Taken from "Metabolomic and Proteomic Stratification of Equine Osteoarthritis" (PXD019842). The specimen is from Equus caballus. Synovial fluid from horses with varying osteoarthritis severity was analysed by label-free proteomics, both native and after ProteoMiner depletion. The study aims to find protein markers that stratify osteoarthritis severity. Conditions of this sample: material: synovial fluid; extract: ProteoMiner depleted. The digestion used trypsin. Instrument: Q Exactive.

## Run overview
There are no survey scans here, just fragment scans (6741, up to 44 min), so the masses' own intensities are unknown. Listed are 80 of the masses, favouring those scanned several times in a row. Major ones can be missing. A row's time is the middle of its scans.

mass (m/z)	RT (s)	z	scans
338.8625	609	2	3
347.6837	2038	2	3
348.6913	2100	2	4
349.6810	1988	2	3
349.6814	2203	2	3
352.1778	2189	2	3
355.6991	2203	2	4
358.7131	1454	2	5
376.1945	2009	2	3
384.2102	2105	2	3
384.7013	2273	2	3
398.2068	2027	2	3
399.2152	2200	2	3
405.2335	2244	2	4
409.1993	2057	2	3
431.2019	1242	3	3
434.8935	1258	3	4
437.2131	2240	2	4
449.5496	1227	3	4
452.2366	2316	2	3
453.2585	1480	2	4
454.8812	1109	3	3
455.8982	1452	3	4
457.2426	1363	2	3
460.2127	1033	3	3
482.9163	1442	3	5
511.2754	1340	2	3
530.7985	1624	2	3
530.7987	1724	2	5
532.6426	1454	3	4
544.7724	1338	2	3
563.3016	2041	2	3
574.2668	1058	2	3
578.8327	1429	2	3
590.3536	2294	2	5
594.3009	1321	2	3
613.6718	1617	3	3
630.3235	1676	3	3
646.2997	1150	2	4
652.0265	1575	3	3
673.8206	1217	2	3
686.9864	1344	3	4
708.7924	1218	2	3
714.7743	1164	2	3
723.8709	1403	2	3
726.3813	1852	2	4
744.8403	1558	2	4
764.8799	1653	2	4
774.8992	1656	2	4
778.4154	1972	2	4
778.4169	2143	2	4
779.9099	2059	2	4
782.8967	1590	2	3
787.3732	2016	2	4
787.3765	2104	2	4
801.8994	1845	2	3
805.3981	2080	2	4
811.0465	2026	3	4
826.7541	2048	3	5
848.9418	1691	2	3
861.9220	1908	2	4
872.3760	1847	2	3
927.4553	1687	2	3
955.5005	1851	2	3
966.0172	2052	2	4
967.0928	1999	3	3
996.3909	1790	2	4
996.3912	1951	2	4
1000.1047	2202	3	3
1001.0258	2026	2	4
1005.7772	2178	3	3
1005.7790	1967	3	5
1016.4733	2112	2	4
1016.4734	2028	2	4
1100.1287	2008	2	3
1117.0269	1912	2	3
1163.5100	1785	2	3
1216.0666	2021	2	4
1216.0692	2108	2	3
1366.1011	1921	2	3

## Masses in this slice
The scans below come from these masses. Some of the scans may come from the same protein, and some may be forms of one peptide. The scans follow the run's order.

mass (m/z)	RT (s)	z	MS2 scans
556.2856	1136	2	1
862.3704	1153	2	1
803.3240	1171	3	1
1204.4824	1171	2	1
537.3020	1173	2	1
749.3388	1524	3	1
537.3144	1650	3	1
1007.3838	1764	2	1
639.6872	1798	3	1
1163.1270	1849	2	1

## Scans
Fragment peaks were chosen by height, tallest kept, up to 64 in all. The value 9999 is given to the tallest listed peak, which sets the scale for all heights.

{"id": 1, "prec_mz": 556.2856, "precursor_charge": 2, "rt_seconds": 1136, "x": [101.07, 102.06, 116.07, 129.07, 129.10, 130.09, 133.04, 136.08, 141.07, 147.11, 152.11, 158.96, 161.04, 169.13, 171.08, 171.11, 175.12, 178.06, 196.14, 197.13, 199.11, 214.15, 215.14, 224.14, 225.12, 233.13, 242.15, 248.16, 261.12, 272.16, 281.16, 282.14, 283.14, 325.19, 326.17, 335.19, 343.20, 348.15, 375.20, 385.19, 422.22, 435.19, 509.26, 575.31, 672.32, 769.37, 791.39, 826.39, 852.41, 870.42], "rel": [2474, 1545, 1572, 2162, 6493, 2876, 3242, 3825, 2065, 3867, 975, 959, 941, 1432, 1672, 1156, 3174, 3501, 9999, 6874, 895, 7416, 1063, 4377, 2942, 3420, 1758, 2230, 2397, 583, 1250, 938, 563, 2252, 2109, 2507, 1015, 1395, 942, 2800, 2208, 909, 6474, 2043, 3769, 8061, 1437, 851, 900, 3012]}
Fragment assignments: 147.11 is y1, 248.16 is y2, 335.19 is y3, 422.22 is y4, 509.26 is y5, 672.32 is y6, 769.37 is y7, 385.19 is y7^2, 870.42 is y8, 242.15 is b2, 343.20 is b3, 129.10 is y1-H2O, 130.09 is y1-NH3, 852.41 is y8-H2O, 224.14 is b2-H2O, 225.12 is b2-NH3, 325.19 is b3-H2O, 326.17 is b3-NH3, 101.07 is a1, 214.15 is a2, 171.11 is internal TP-CO, 197.13 is internal LT-H2O, 199.11 is internal TP, 215.14 is internal LT, 233.13 is internal PY-CO, 261.12 is internal PY, 348.15 is internal PYS, 435.19 is internal PYSS, 136.08 is imm. Y
Peptide: QLTPYSSSTK
Confidence: very high, 99%
Runners-up: n/a

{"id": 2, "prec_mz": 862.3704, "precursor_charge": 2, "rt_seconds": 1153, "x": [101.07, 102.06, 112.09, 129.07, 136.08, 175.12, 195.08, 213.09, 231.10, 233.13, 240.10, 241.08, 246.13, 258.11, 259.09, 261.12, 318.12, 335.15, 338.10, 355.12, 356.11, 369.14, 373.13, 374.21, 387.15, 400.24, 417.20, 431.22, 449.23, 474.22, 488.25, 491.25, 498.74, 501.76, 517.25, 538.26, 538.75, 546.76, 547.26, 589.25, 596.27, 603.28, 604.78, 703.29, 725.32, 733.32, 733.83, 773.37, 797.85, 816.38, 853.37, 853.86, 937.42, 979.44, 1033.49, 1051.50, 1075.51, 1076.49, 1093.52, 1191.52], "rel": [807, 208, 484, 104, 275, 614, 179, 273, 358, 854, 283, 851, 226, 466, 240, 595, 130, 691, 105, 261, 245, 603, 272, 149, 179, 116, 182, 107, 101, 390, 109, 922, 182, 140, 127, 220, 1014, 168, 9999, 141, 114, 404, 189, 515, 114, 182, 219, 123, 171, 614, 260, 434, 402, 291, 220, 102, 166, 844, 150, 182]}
Fragment assignments: 175.12 is y1, 335.15 is y2, 491.25 is y3, 417.20 is y6^2, 498.74 is y7^2, 1093.52 is y8, 547.26 is y8^2, 604.78 is y9^2, 733.32 is y11^2, 797.85 is y12^2, 259.09 is b2, 387.15 is b3, 318.12 is y2-NH3, 474.22 is y3-NH3, 589.25 is y4-NH3, 703.29 is y5-NH3, 816.38 is y6-NH3, 979.44 is y7-NH3, 1075.51 is y8-H2O, 1076.49 is y8-NH3, 538.26 is y8-H2O^2, 538.75 is y8-NH3^2, 1191.52 is y9-NH3, 596.27 is y9-NH3^2, 241.08 is b2-H2O, 369.14 is b3-H2O, 102.06 is a1, 231.10 is a2, 853.37 is precursor-H2O^2, 853.86 is precursor-NH3^2, 213.09 is internal DP, 233.13 is internal PY-CO, 240.10 is internal EQ-H2O, 258.11 is internal EQ, 261.12 is internal PY, 355.12 is internal QED-H2O, 373.13 is internal QED, 374.21 is internal PYL, 488.25 is internal PYLN, 603.28 is internal PYLND, 101.07 is imm. Q, 112.09 is imm. R-NH3, 136.08 is imm. Y, 733.83 is y11^2 isotope
Peptide: EEQEDPYLNDRC[Carbamidomethyl]R
Confidence: very high, 99%
Runners-up: n/a

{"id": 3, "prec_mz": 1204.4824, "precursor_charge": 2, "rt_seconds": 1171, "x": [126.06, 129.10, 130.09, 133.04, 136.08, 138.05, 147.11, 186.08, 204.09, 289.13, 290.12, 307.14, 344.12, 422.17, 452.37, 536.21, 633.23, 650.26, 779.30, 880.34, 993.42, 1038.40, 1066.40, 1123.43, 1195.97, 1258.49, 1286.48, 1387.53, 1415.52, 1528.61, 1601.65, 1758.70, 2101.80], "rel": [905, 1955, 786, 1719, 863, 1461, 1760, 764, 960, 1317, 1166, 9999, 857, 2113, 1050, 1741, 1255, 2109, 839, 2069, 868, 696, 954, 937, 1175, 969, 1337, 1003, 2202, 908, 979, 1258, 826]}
Fragment assignments: 147.11 is y1, 307.14 is y2, 422.17 is y3, 536.21 is y4, 650.26 is y5, 779.30 is y6, 880.34 is y7, 993.42 is y8, 1066.40 is b9, 1123.43 is b10, 1286.48 is b11, 1415.52 is b12, 1528.61 is b13, 1758.70 is b15, 2101.80 is b18, 129.10 is y1-H2O, 130.09 is y1-NH3, 289.13 is y2-H2O, 290.12 is y2-NH3, 633.23 is y5-NH3, 133.04 is a1, 1038.40 is a9, 1258.49 is a11, 1387.53 is a12, 1195.97 is precursor-NH3^2, 344.12 is internal NND, 136.08 is imm. Y
Peptide: C[Carbamidomethyl]QRESSC[Carbamidomethyl]GTGYELTENNDC[Carbamidomethyl]K
Confidence: very high, 99%
Runners-up: n/a

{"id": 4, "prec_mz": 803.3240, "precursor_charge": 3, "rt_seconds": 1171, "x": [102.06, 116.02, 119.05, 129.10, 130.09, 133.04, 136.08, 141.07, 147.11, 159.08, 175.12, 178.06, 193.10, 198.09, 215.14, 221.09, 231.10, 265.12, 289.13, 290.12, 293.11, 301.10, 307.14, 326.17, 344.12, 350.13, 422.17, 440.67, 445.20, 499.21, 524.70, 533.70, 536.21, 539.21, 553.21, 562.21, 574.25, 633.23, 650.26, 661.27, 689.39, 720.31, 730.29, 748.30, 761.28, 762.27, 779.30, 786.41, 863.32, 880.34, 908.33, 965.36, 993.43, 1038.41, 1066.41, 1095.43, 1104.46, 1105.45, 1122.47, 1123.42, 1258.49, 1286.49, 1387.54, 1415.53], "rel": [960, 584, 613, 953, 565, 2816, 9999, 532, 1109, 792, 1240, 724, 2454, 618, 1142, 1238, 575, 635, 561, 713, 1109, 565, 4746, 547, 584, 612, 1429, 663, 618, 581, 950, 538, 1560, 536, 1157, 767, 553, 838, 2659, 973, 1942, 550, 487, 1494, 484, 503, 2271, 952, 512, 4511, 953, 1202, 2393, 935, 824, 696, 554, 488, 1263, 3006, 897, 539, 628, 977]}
The same neutral mass as scan 3, at another charge and at about the same time. Shared peaks include scan 3's y1, y2, y3, y4, y5, y6, y7 and y8.
Fragment assignments: 147.11 is y1, 307.14 is y2, 422.17 is y3, 536.21 is y4, 650.26 is y5, 779.30 is y6, 880.34 is y7, 440.67 is y7^2, 993.43 is y8, 1122.47 is y9, 445.20 is b3, 661.27 is b5, 748.30 is b6, 908.33 is b7, 965.36 is b8, 1066.41 is b9, 533.70 is b9^2, 1123.42 is b10, 562.21 is b10^2, 1286.49 is b11, 1415.53 is b12, 129.10 is y1-H2O, 130.09 is y1-NH3, 289.13 is y2-H2O, 290.12 is y2-NH3, 633.23 is y5-NH3, 761.28 is y6-H2O, 762.27 is y6-NH3, 863.32 is y7-NH3, 1104.46 is y9-H2O, 1105.45 is y9-NH3, 730.29 is b6-H2O, 524.70 is b9-H2O^2, 553.21 is b10-H2O^2, 133.04 is a1, 720.31 is a6, 1038.41 is a9, 1095.43 is a10, 1258.49 is a11, 1387.54 is a12, 141.07 is internal GT-H2O, 159.08 is internal GT, 193.10 is internal GY-CO, 215.14 is internal LT, 221.09 is internal GY, 231.10 is internal TE, 265.12 is internal YE-CO, 293.11 is internal YE, 344.12 is internal NND, 350.13 is internal GYE, 102.06 is imm. E, 136.08 is imm. Y
Peptide: C[Carbamidomethyl]QRESSC[Carbamidomethyl]GTGYELTENNDC[Carbamidomethyl]K
Confidence: very high, 99%
Runners-up: n/a

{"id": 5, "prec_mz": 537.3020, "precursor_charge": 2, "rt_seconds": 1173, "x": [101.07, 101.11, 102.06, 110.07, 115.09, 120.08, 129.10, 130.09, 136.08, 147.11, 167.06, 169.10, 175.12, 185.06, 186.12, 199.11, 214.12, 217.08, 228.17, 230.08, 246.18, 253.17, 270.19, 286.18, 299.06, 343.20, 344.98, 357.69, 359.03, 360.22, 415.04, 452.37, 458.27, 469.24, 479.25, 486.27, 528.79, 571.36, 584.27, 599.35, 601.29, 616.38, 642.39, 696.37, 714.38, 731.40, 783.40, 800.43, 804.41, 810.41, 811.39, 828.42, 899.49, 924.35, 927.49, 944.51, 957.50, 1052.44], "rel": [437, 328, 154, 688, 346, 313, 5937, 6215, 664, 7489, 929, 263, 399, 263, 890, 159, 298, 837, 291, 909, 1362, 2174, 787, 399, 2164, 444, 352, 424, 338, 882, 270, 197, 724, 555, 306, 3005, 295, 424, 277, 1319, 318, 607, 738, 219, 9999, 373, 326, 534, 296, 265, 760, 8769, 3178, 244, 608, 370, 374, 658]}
Fragment assignments: 147.11 is y1, 246.18 is y2, 360.22 is y3, 804.41 is y7, 270.19 is b2, 486.27 is b4, 599.35 is b5, 714.38 is b6, 357.69 is b6^2, 828.42 is b7, 927.49 is b8, 129.10 is y1-H2O, 130.09 is y1-NH3, 228.17 is y2-H2O, 343.20 is y3-NH3, 253.17 is b2-NH3, 469.24 is b4-NH3, 696.37 is b6-H2O, 810.41 is b7-H2O, 811.39 is b7-NH3, 458.27 is a4, 571.36 is a5, 800.43 is a7, 899.49 is a8, 528.79 is precursor-NH3^2, 186.12 is internal NV-CO, 214.12 is internal NV, 217.08 is internal SE, 230.08 is internal DN, 101.11 is imm. K, 102.06 is imm. E
Peptide: LRSEIDNVK
Confidence: very high, 99%
Runners-up: n/a

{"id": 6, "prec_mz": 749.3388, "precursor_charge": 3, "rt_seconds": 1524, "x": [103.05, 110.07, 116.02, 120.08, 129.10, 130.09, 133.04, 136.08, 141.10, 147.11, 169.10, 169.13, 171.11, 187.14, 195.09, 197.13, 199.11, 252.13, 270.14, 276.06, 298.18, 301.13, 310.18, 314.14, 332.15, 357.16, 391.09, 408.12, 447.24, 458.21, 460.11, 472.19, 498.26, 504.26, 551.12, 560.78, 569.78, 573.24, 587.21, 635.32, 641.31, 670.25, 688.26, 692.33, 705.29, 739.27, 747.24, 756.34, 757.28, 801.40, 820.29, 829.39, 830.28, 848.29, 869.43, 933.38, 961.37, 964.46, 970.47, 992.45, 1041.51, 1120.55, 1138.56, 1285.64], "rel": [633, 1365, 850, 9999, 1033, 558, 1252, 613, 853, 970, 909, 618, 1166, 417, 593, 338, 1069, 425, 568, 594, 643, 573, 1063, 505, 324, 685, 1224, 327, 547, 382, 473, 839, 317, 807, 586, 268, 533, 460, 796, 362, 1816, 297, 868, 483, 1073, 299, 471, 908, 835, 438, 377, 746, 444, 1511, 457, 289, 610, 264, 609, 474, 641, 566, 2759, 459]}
Fragment assignments: 147.11 is y1, 310.18 is y2, 447.24 is y3, 504.26 is y4, 641.31 is y5, 756.34 is y6, 869.43 is y7, 970.47 is y8, 1041.51 is y9, 1138.56 is y10, 569.78 is y10^2, 1285.64 is y11, 199.11 is b2, 298.18 is b3, 458.21 is b4, 573.24 is b5, 688.26 is b6, 848.29 is b7, 961.37 is b8, 129.10 is y1-H2O, 130.09 is y1-NH3, 1120.55 is y10-H2O, 560.78 is y10-H2O^2, 670.25 is b6-H2O, 830.28 is b7-H2O, 171.11 is a2, 820.29 is a7, 933.38 is a8, 141.10 is internal PA-CO, 169.10 is internal PA, 169.13 is internal PV-CO, 195.09 is internal HG, 197.13 is internal PV, 252.13 is internal PAT-H2O, 270.14 is internal PAT, 276.06 is internal C[Carbamidomethyl]D, 301.13 is internal HY, 332.15 is internal HGH, 357.16 is internal PVC[Carbamidomethyl], 391.09 is internal C[Carbamidomethyl]DD, 472.19 is internal PVC[Carbamidomethyl]D, 498.26 is internal PATID, 551.12 is internal C[Carbamidomethyl]DDC[Carbamidomethyl], 587.21 is internal PVC[Carbamidomethyl]DD, 635.32 is internal PATIDH, 747.24 is internal PVC[Carbamidomethyl]DDC[Carbamidomethyl], 110.07 is imm. H, 120.08 is imm. F, 133.04 is imm. C(cam), 136.08 is imm. Y
Peptide: TPVC[Carbamidomethyl]DDC[Carbamidomethyl]IFPATIDHGHYK
Confidence: very high, 99%
Runners-up: n/a

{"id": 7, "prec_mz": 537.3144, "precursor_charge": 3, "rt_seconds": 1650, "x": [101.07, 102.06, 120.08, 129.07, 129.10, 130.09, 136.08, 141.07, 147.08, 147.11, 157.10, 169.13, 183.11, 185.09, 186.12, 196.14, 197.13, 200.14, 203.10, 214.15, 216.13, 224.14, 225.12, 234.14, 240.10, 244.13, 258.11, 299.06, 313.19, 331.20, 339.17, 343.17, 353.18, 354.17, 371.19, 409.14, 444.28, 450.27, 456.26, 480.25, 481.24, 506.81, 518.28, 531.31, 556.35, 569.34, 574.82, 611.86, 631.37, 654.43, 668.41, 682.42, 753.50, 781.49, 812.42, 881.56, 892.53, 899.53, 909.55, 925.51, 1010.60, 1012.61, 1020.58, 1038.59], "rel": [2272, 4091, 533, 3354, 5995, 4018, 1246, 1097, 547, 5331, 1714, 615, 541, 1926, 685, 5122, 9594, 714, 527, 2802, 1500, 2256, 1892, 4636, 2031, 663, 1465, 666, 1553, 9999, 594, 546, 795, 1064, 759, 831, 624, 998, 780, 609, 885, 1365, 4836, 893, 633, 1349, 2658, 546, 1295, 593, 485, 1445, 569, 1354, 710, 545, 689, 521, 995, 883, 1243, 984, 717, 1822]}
Fragment assignments: 147.11 is y1, 234.14 is y2, 331.20 is y3, 444.28 is y4, 899.53 is y8, 450.27 is y8^2, 1012.61 is y9, 506.81 is y9^2, 556.35 is y10^2, 371.19 is b3, 129.10 is y1-H2O, 130.09 is y1-NH3, 216.13 is y2-H2O, 313.19 is y3-H2O, 157.10 is y3-H2O^2, 611.86 is y11-NH3^2, 224.14 is b2-H2O, 225.12 is b2-NH3, 353.18 is b3-H2O, 354.17 is b3-NH3, 481.24 is b4-H2O, 518.28 is b9-H2O^2, 574.82 is b10-H2O^2, 631.37 is b11-H2O^2, 101.07 is a1, 214.15 is a2, 531.31 is precursor-H2O^3, 185.09 is internal PS, 240.10 is internal EQ-H2O, 258.11 is internal EQ, 343.17 is internal ARD, 456.26 is internal IARD, 102.06 is imm. E
Peptide: QLEQVIARDLLPSK
Confidence: very high, 99%
Runners-up: n/a

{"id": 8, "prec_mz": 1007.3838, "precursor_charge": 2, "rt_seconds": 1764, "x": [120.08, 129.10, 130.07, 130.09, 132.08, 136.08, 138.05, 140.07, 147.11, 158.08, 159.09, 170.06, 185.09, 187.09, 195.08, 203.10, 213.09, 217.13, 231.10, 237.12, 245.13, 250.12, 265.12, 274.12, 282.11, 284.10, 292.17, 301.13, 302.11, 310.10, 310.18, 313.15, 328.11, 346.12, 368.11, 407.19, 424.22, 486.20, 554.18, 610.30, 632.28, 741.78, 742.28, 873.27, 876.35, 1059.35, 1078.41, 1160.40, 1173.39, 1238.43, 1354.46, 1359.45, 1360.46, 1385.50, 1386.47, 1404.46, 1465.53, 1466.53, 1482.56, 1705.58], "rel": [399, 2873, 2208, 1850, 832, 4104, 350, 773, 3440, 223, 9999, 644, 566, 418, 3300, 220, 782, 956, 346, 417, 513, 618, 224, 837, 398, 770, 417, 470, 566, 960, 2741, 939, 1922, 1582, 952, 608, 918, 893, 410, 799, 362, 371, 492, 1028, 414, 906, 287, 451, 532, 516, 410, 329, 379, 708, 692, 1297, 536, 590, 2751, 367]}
Fragment assignments: 147.11 is y1, 310.18 is y2, 424.22 is y3, 610.30 is y4, 876.35 is y6, 1078.41 is y8, 1238.43 is y9, 1385.50 is y10, 1482.56 is y11, 741.78 is y11^2, 231.10 is b2, 346.12 is b3, 1404.46 is b11, 129.10 is y1-H2O, 130.09 is y1-NH3, 292.17 is y2-H2O, 407.19 is y3-NH3, 1465.53 is y11-NH3, 213.09 is b2-H2O, 328.11 is b3-H2O, 203.10 is a2, 217.13 is internal PF-CO, 245.13 is internal PF, 274.12 is internal DW-CO, 301.13 is internal WN, 302.11 is internal DW, 120.08 is imm. F, 136.08 is imm. Y, 159.09 is imm. W, 742.28 is y11^2 isotope, 1466.53 is y11-NH3 isotope
Peptide: ETDWPFC[Carbamidomethyl]SDEDWNYK, carrying a sodium ion in place of a proton (+21.982 Da) at an undetermined site
Confidence: high, 90%
Runners-up: n/a

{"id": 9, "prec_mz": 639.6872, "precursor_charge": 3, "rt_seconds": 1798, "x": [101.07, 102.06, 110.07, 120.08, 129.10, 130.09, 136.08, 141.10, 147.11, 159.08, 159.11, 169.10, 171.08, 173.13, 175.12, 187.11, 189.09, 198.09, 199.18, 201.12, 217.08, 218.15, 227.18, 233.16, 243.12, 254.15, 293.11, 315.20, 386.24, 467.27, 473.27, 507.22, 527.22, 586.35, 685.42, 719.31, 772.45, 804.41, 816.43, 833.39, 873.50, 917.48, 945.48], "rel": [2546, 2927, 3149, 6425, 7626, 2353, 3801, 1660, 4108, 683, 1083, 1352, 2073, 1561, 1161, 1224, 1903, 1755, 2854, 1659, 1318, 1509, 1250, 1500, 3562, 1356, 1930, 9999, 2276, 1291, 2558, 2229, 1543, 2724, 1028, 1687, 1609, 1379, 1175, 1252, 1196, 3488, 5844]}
Fragment assignments: 147.11 is y1, 218.15 is y2, 315.20 is y3, 386.24 is y4, 473.27 is y5, 586.35 is y6, 685.42 is y7, 772.45 is y8, 873.50 is y9, 227.18 is b2, 816.43 is b7, 945.48 is b8, 129.10 is y1-H2O, 130.09 is y1-NH3, 201.12 is y2-NH3, 199.18 is a2, 917.48 is a8, 141.10 is internal AP-CO, 159.08 is internal SA, 159.11 is internal SV-CO, 169.10 is internal AP, 171.08 is internal TS-H2O, 187.11 is internal SV, 189.09 is internal TS, 102.06 is imm. E, 120.08 is imm. F
Peptide: ILDRFGNEVTSVLSAPAK
Confidence: very high, 99%
Runners-up: n/a

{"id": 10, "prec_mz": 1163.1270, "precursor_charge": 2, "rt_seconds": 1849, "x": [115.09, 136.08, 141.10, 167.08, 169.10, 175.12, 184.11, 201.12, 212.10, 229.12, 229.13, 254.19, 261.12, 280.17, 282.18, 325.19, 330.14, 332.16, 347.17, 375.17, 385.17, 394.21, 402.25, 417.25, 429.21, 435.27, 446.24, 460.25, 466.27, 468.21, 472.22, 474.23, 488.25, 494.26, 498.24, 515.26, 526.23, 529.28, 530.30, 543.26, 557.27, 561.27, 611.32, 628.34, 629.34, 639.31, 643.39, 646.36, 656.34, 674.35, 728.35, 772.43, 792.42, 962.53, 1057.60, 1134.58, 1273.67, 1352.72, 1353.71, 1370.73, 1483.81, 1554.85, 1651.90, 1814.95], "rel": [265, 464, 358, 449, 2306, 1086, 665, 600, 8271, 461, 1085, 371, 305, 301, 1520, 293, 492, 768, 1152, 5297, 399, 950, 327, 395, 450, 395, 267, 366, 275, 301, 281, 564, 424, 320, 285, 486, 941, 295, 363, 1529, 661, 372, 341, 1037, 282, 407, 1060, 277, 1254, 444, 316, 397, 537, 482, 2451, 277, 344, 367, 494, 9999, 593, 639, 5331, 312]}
Fragment assignments: 175.12 is y1, 402.25 is y3, 530.30 is y4, 643.39 is y5, 772.43 is y6, 1057.60 is y9, 1273.67 is y11, 1370.73 is y12, 1483.81 is y13, 1554.85 is y14, 1651.90 is y15, 1814.95 is y16, 674.35 is b6, 1352.72 is y12-H2O, 169.10 is b2-H2O, 282.18 is b3-H2O, 494.26 is b5-NH3, 656.34 is b6-H2O, 646.36 is a6, 184.11 is internal PN-CO, 201.12 is internal SL, 212.10 is internal PN, 261.12 is internal YP, 325.19 is internal LPN, 332.16 is internal YPA, 375.17 is internal PNY, 385.17 is internal PTDA, 472.22 is internal PNYP, 488.25 is internal LPNY, 543.26 is internal PNYPA, 136.08 is imm. Y
Peptide: VSLPNYPAIPTDATLELQNLR
Confidence: very high, 99%
Runners-up: n/a

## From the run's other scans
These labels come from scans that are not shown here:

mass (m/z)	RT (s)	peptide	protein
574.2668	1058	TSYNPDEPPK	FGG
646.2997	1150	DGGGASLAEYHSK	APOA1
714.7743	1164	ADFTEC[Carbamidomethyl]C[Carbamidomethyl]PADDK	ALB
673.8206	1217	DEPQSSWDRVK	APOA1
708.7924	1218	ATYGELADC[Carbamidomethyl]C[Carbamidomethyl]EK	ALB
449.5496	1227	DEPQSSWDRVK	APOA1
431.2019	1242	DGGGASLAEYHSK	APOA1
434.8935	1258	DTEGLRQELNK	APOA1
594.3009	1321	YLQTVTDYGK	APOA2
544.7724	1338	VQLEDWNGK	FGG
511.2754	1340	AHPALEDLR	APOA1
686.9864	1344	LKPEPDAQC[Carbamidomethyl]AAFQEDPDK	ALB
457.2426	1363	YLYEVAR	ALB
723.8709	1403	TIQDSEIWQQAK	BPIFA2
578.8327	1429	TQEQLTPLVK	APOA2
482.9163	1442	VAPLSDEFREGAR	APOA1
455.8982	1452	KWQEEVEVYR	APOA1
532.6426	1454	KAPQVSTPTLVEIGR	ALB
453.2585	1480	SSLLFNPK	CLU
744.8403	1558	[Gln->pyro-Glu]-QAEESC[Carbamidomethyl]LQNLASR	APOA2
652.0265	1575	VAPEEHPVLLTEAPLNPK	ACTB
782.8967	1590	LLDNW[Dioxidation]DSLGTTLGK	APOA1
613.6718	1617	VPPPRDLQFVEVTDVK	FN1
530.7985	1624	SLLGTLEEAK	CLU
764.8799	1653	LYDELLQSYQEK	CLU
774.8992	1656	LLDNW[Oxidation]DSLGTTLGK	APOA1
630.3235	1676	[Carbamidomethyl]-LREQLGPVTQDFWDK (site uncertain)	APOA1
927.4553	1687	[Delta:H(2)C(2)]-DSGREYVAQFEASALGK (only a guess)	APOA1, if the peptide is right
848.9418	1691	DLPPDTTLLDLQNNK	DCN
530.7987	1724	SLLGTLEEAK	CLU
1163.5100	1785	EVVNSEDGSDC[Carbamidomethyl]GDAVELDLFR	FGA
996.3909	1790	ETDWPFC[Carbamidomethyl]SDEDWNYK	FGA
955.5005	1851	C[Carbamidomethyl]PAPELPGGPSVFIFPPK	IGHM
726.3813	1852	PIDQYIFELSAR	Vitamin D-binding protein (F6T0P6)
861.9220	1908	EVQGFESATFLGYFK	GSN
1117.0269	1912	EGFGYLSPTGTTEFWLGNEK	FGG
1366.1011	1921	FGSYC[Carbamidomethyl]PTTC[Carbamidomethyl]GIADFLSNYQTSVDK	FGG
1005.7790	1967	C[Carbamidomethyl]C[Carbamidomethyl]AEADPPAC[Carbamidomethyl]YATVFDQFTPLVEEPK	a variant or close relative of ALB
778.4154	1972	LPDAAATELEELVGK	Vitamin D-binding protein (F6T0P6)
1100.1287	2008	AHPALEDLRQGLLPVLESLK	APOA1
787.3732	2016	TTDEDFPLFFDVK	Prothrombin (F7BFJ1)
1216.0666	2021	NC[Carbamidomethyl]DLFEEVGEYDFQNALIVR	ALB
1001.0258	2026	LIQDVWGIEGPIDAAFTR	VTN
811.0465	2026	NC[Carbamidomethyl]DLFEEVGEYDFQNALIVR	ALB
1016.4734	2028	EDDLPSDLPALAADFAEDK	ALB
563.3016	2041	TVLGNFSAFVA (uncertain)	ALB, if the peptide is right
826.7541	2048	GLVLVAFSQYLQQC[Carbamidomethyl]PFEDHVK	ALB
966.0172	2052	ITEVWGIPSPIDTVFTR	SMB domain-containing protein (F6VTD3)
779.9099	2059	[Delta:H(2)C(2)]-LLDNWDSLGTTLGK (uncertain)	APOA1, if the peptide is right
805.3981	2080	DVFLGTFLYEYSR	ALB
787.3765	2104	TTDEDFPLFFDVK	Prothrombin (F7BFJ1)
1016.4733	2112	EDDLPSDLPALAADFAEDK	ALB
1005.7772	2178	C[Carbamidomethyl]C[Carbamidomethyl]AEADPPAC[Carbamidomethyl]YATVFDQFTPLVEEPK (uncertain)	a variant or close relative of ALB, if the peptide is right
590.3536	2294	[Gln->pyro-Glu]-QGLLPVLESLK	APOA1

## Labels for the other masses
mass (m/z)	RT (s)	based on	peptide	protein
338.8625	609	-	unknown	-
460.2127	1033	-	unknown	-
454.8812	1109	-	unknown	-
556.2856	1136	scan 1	QLTPYSSSTK	Prothrombin (F7BFJ1)
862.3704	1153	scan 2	EEQEDPYLNDRC[Carbamidomethyl]R	FBLN1
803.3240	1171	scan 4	C[Carbamidomethyl]QRESSC[Carbamidomethyl]GTGYELTENNDC[Carbamidomethyl]K	FBLN1
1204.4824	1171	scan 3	C[Carbamidomethyl]QRESSC[Carbamidomethyl]GTGYELTENNDC[Carbamidomethyl]K	FBLN1
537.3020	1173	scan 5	LRSEIDNVK	KRT1 of Homo sapiens (or a close relative), a contaminant
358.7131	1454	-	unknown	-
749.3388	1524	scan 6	TPVC[Carbamidomethyl]DDC[Carbamidomethyl]IFPATIDHGHYK	C4BPA
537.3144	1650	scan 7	QLEQVIARDLLPSK	FGA
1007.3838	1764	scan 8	ETDWPFC[Carbamidomethyl]SDEDWNYK with a sodium ion in place of a proton (+21.982 Da) (unlocalised)	FGA
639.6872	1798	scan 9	ILDRFGNEVTSVLSAPAK	GBP6
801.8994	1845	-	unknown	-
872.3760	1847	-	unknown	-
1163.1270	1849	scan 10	VSLPNYPAIPTDATLELQNLR	ACAN
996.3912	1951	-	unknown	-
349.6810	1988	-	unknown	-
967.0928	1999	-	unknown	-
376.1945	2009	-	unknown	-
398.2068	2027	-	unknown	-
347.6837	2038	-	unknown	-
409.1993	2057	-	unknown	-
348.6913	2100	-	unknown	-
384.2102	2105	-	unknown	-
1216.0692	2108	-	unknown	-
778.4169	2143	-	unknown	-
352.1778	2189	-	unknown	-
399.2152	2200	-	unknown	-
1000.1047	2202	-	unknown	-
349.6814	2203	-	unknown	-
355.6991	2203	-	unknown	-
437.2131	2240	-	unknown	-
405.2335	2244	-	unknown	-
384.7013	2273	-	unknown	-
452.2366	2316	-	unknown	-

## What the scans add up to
- Scans 2, 3 and 4: 2 peptides of Fibulin-1 (FBLN1, A0A3Q2GXX5). These scans cover residues 171-183 and 244-263 of its 705 residues.
- Scans 7 and 8: 2 peptides of Fibrinogen alpha chain (FGA, A0A3Q2HTG2). These scans cover residues 46-60 and 200-213 of its 733 residues.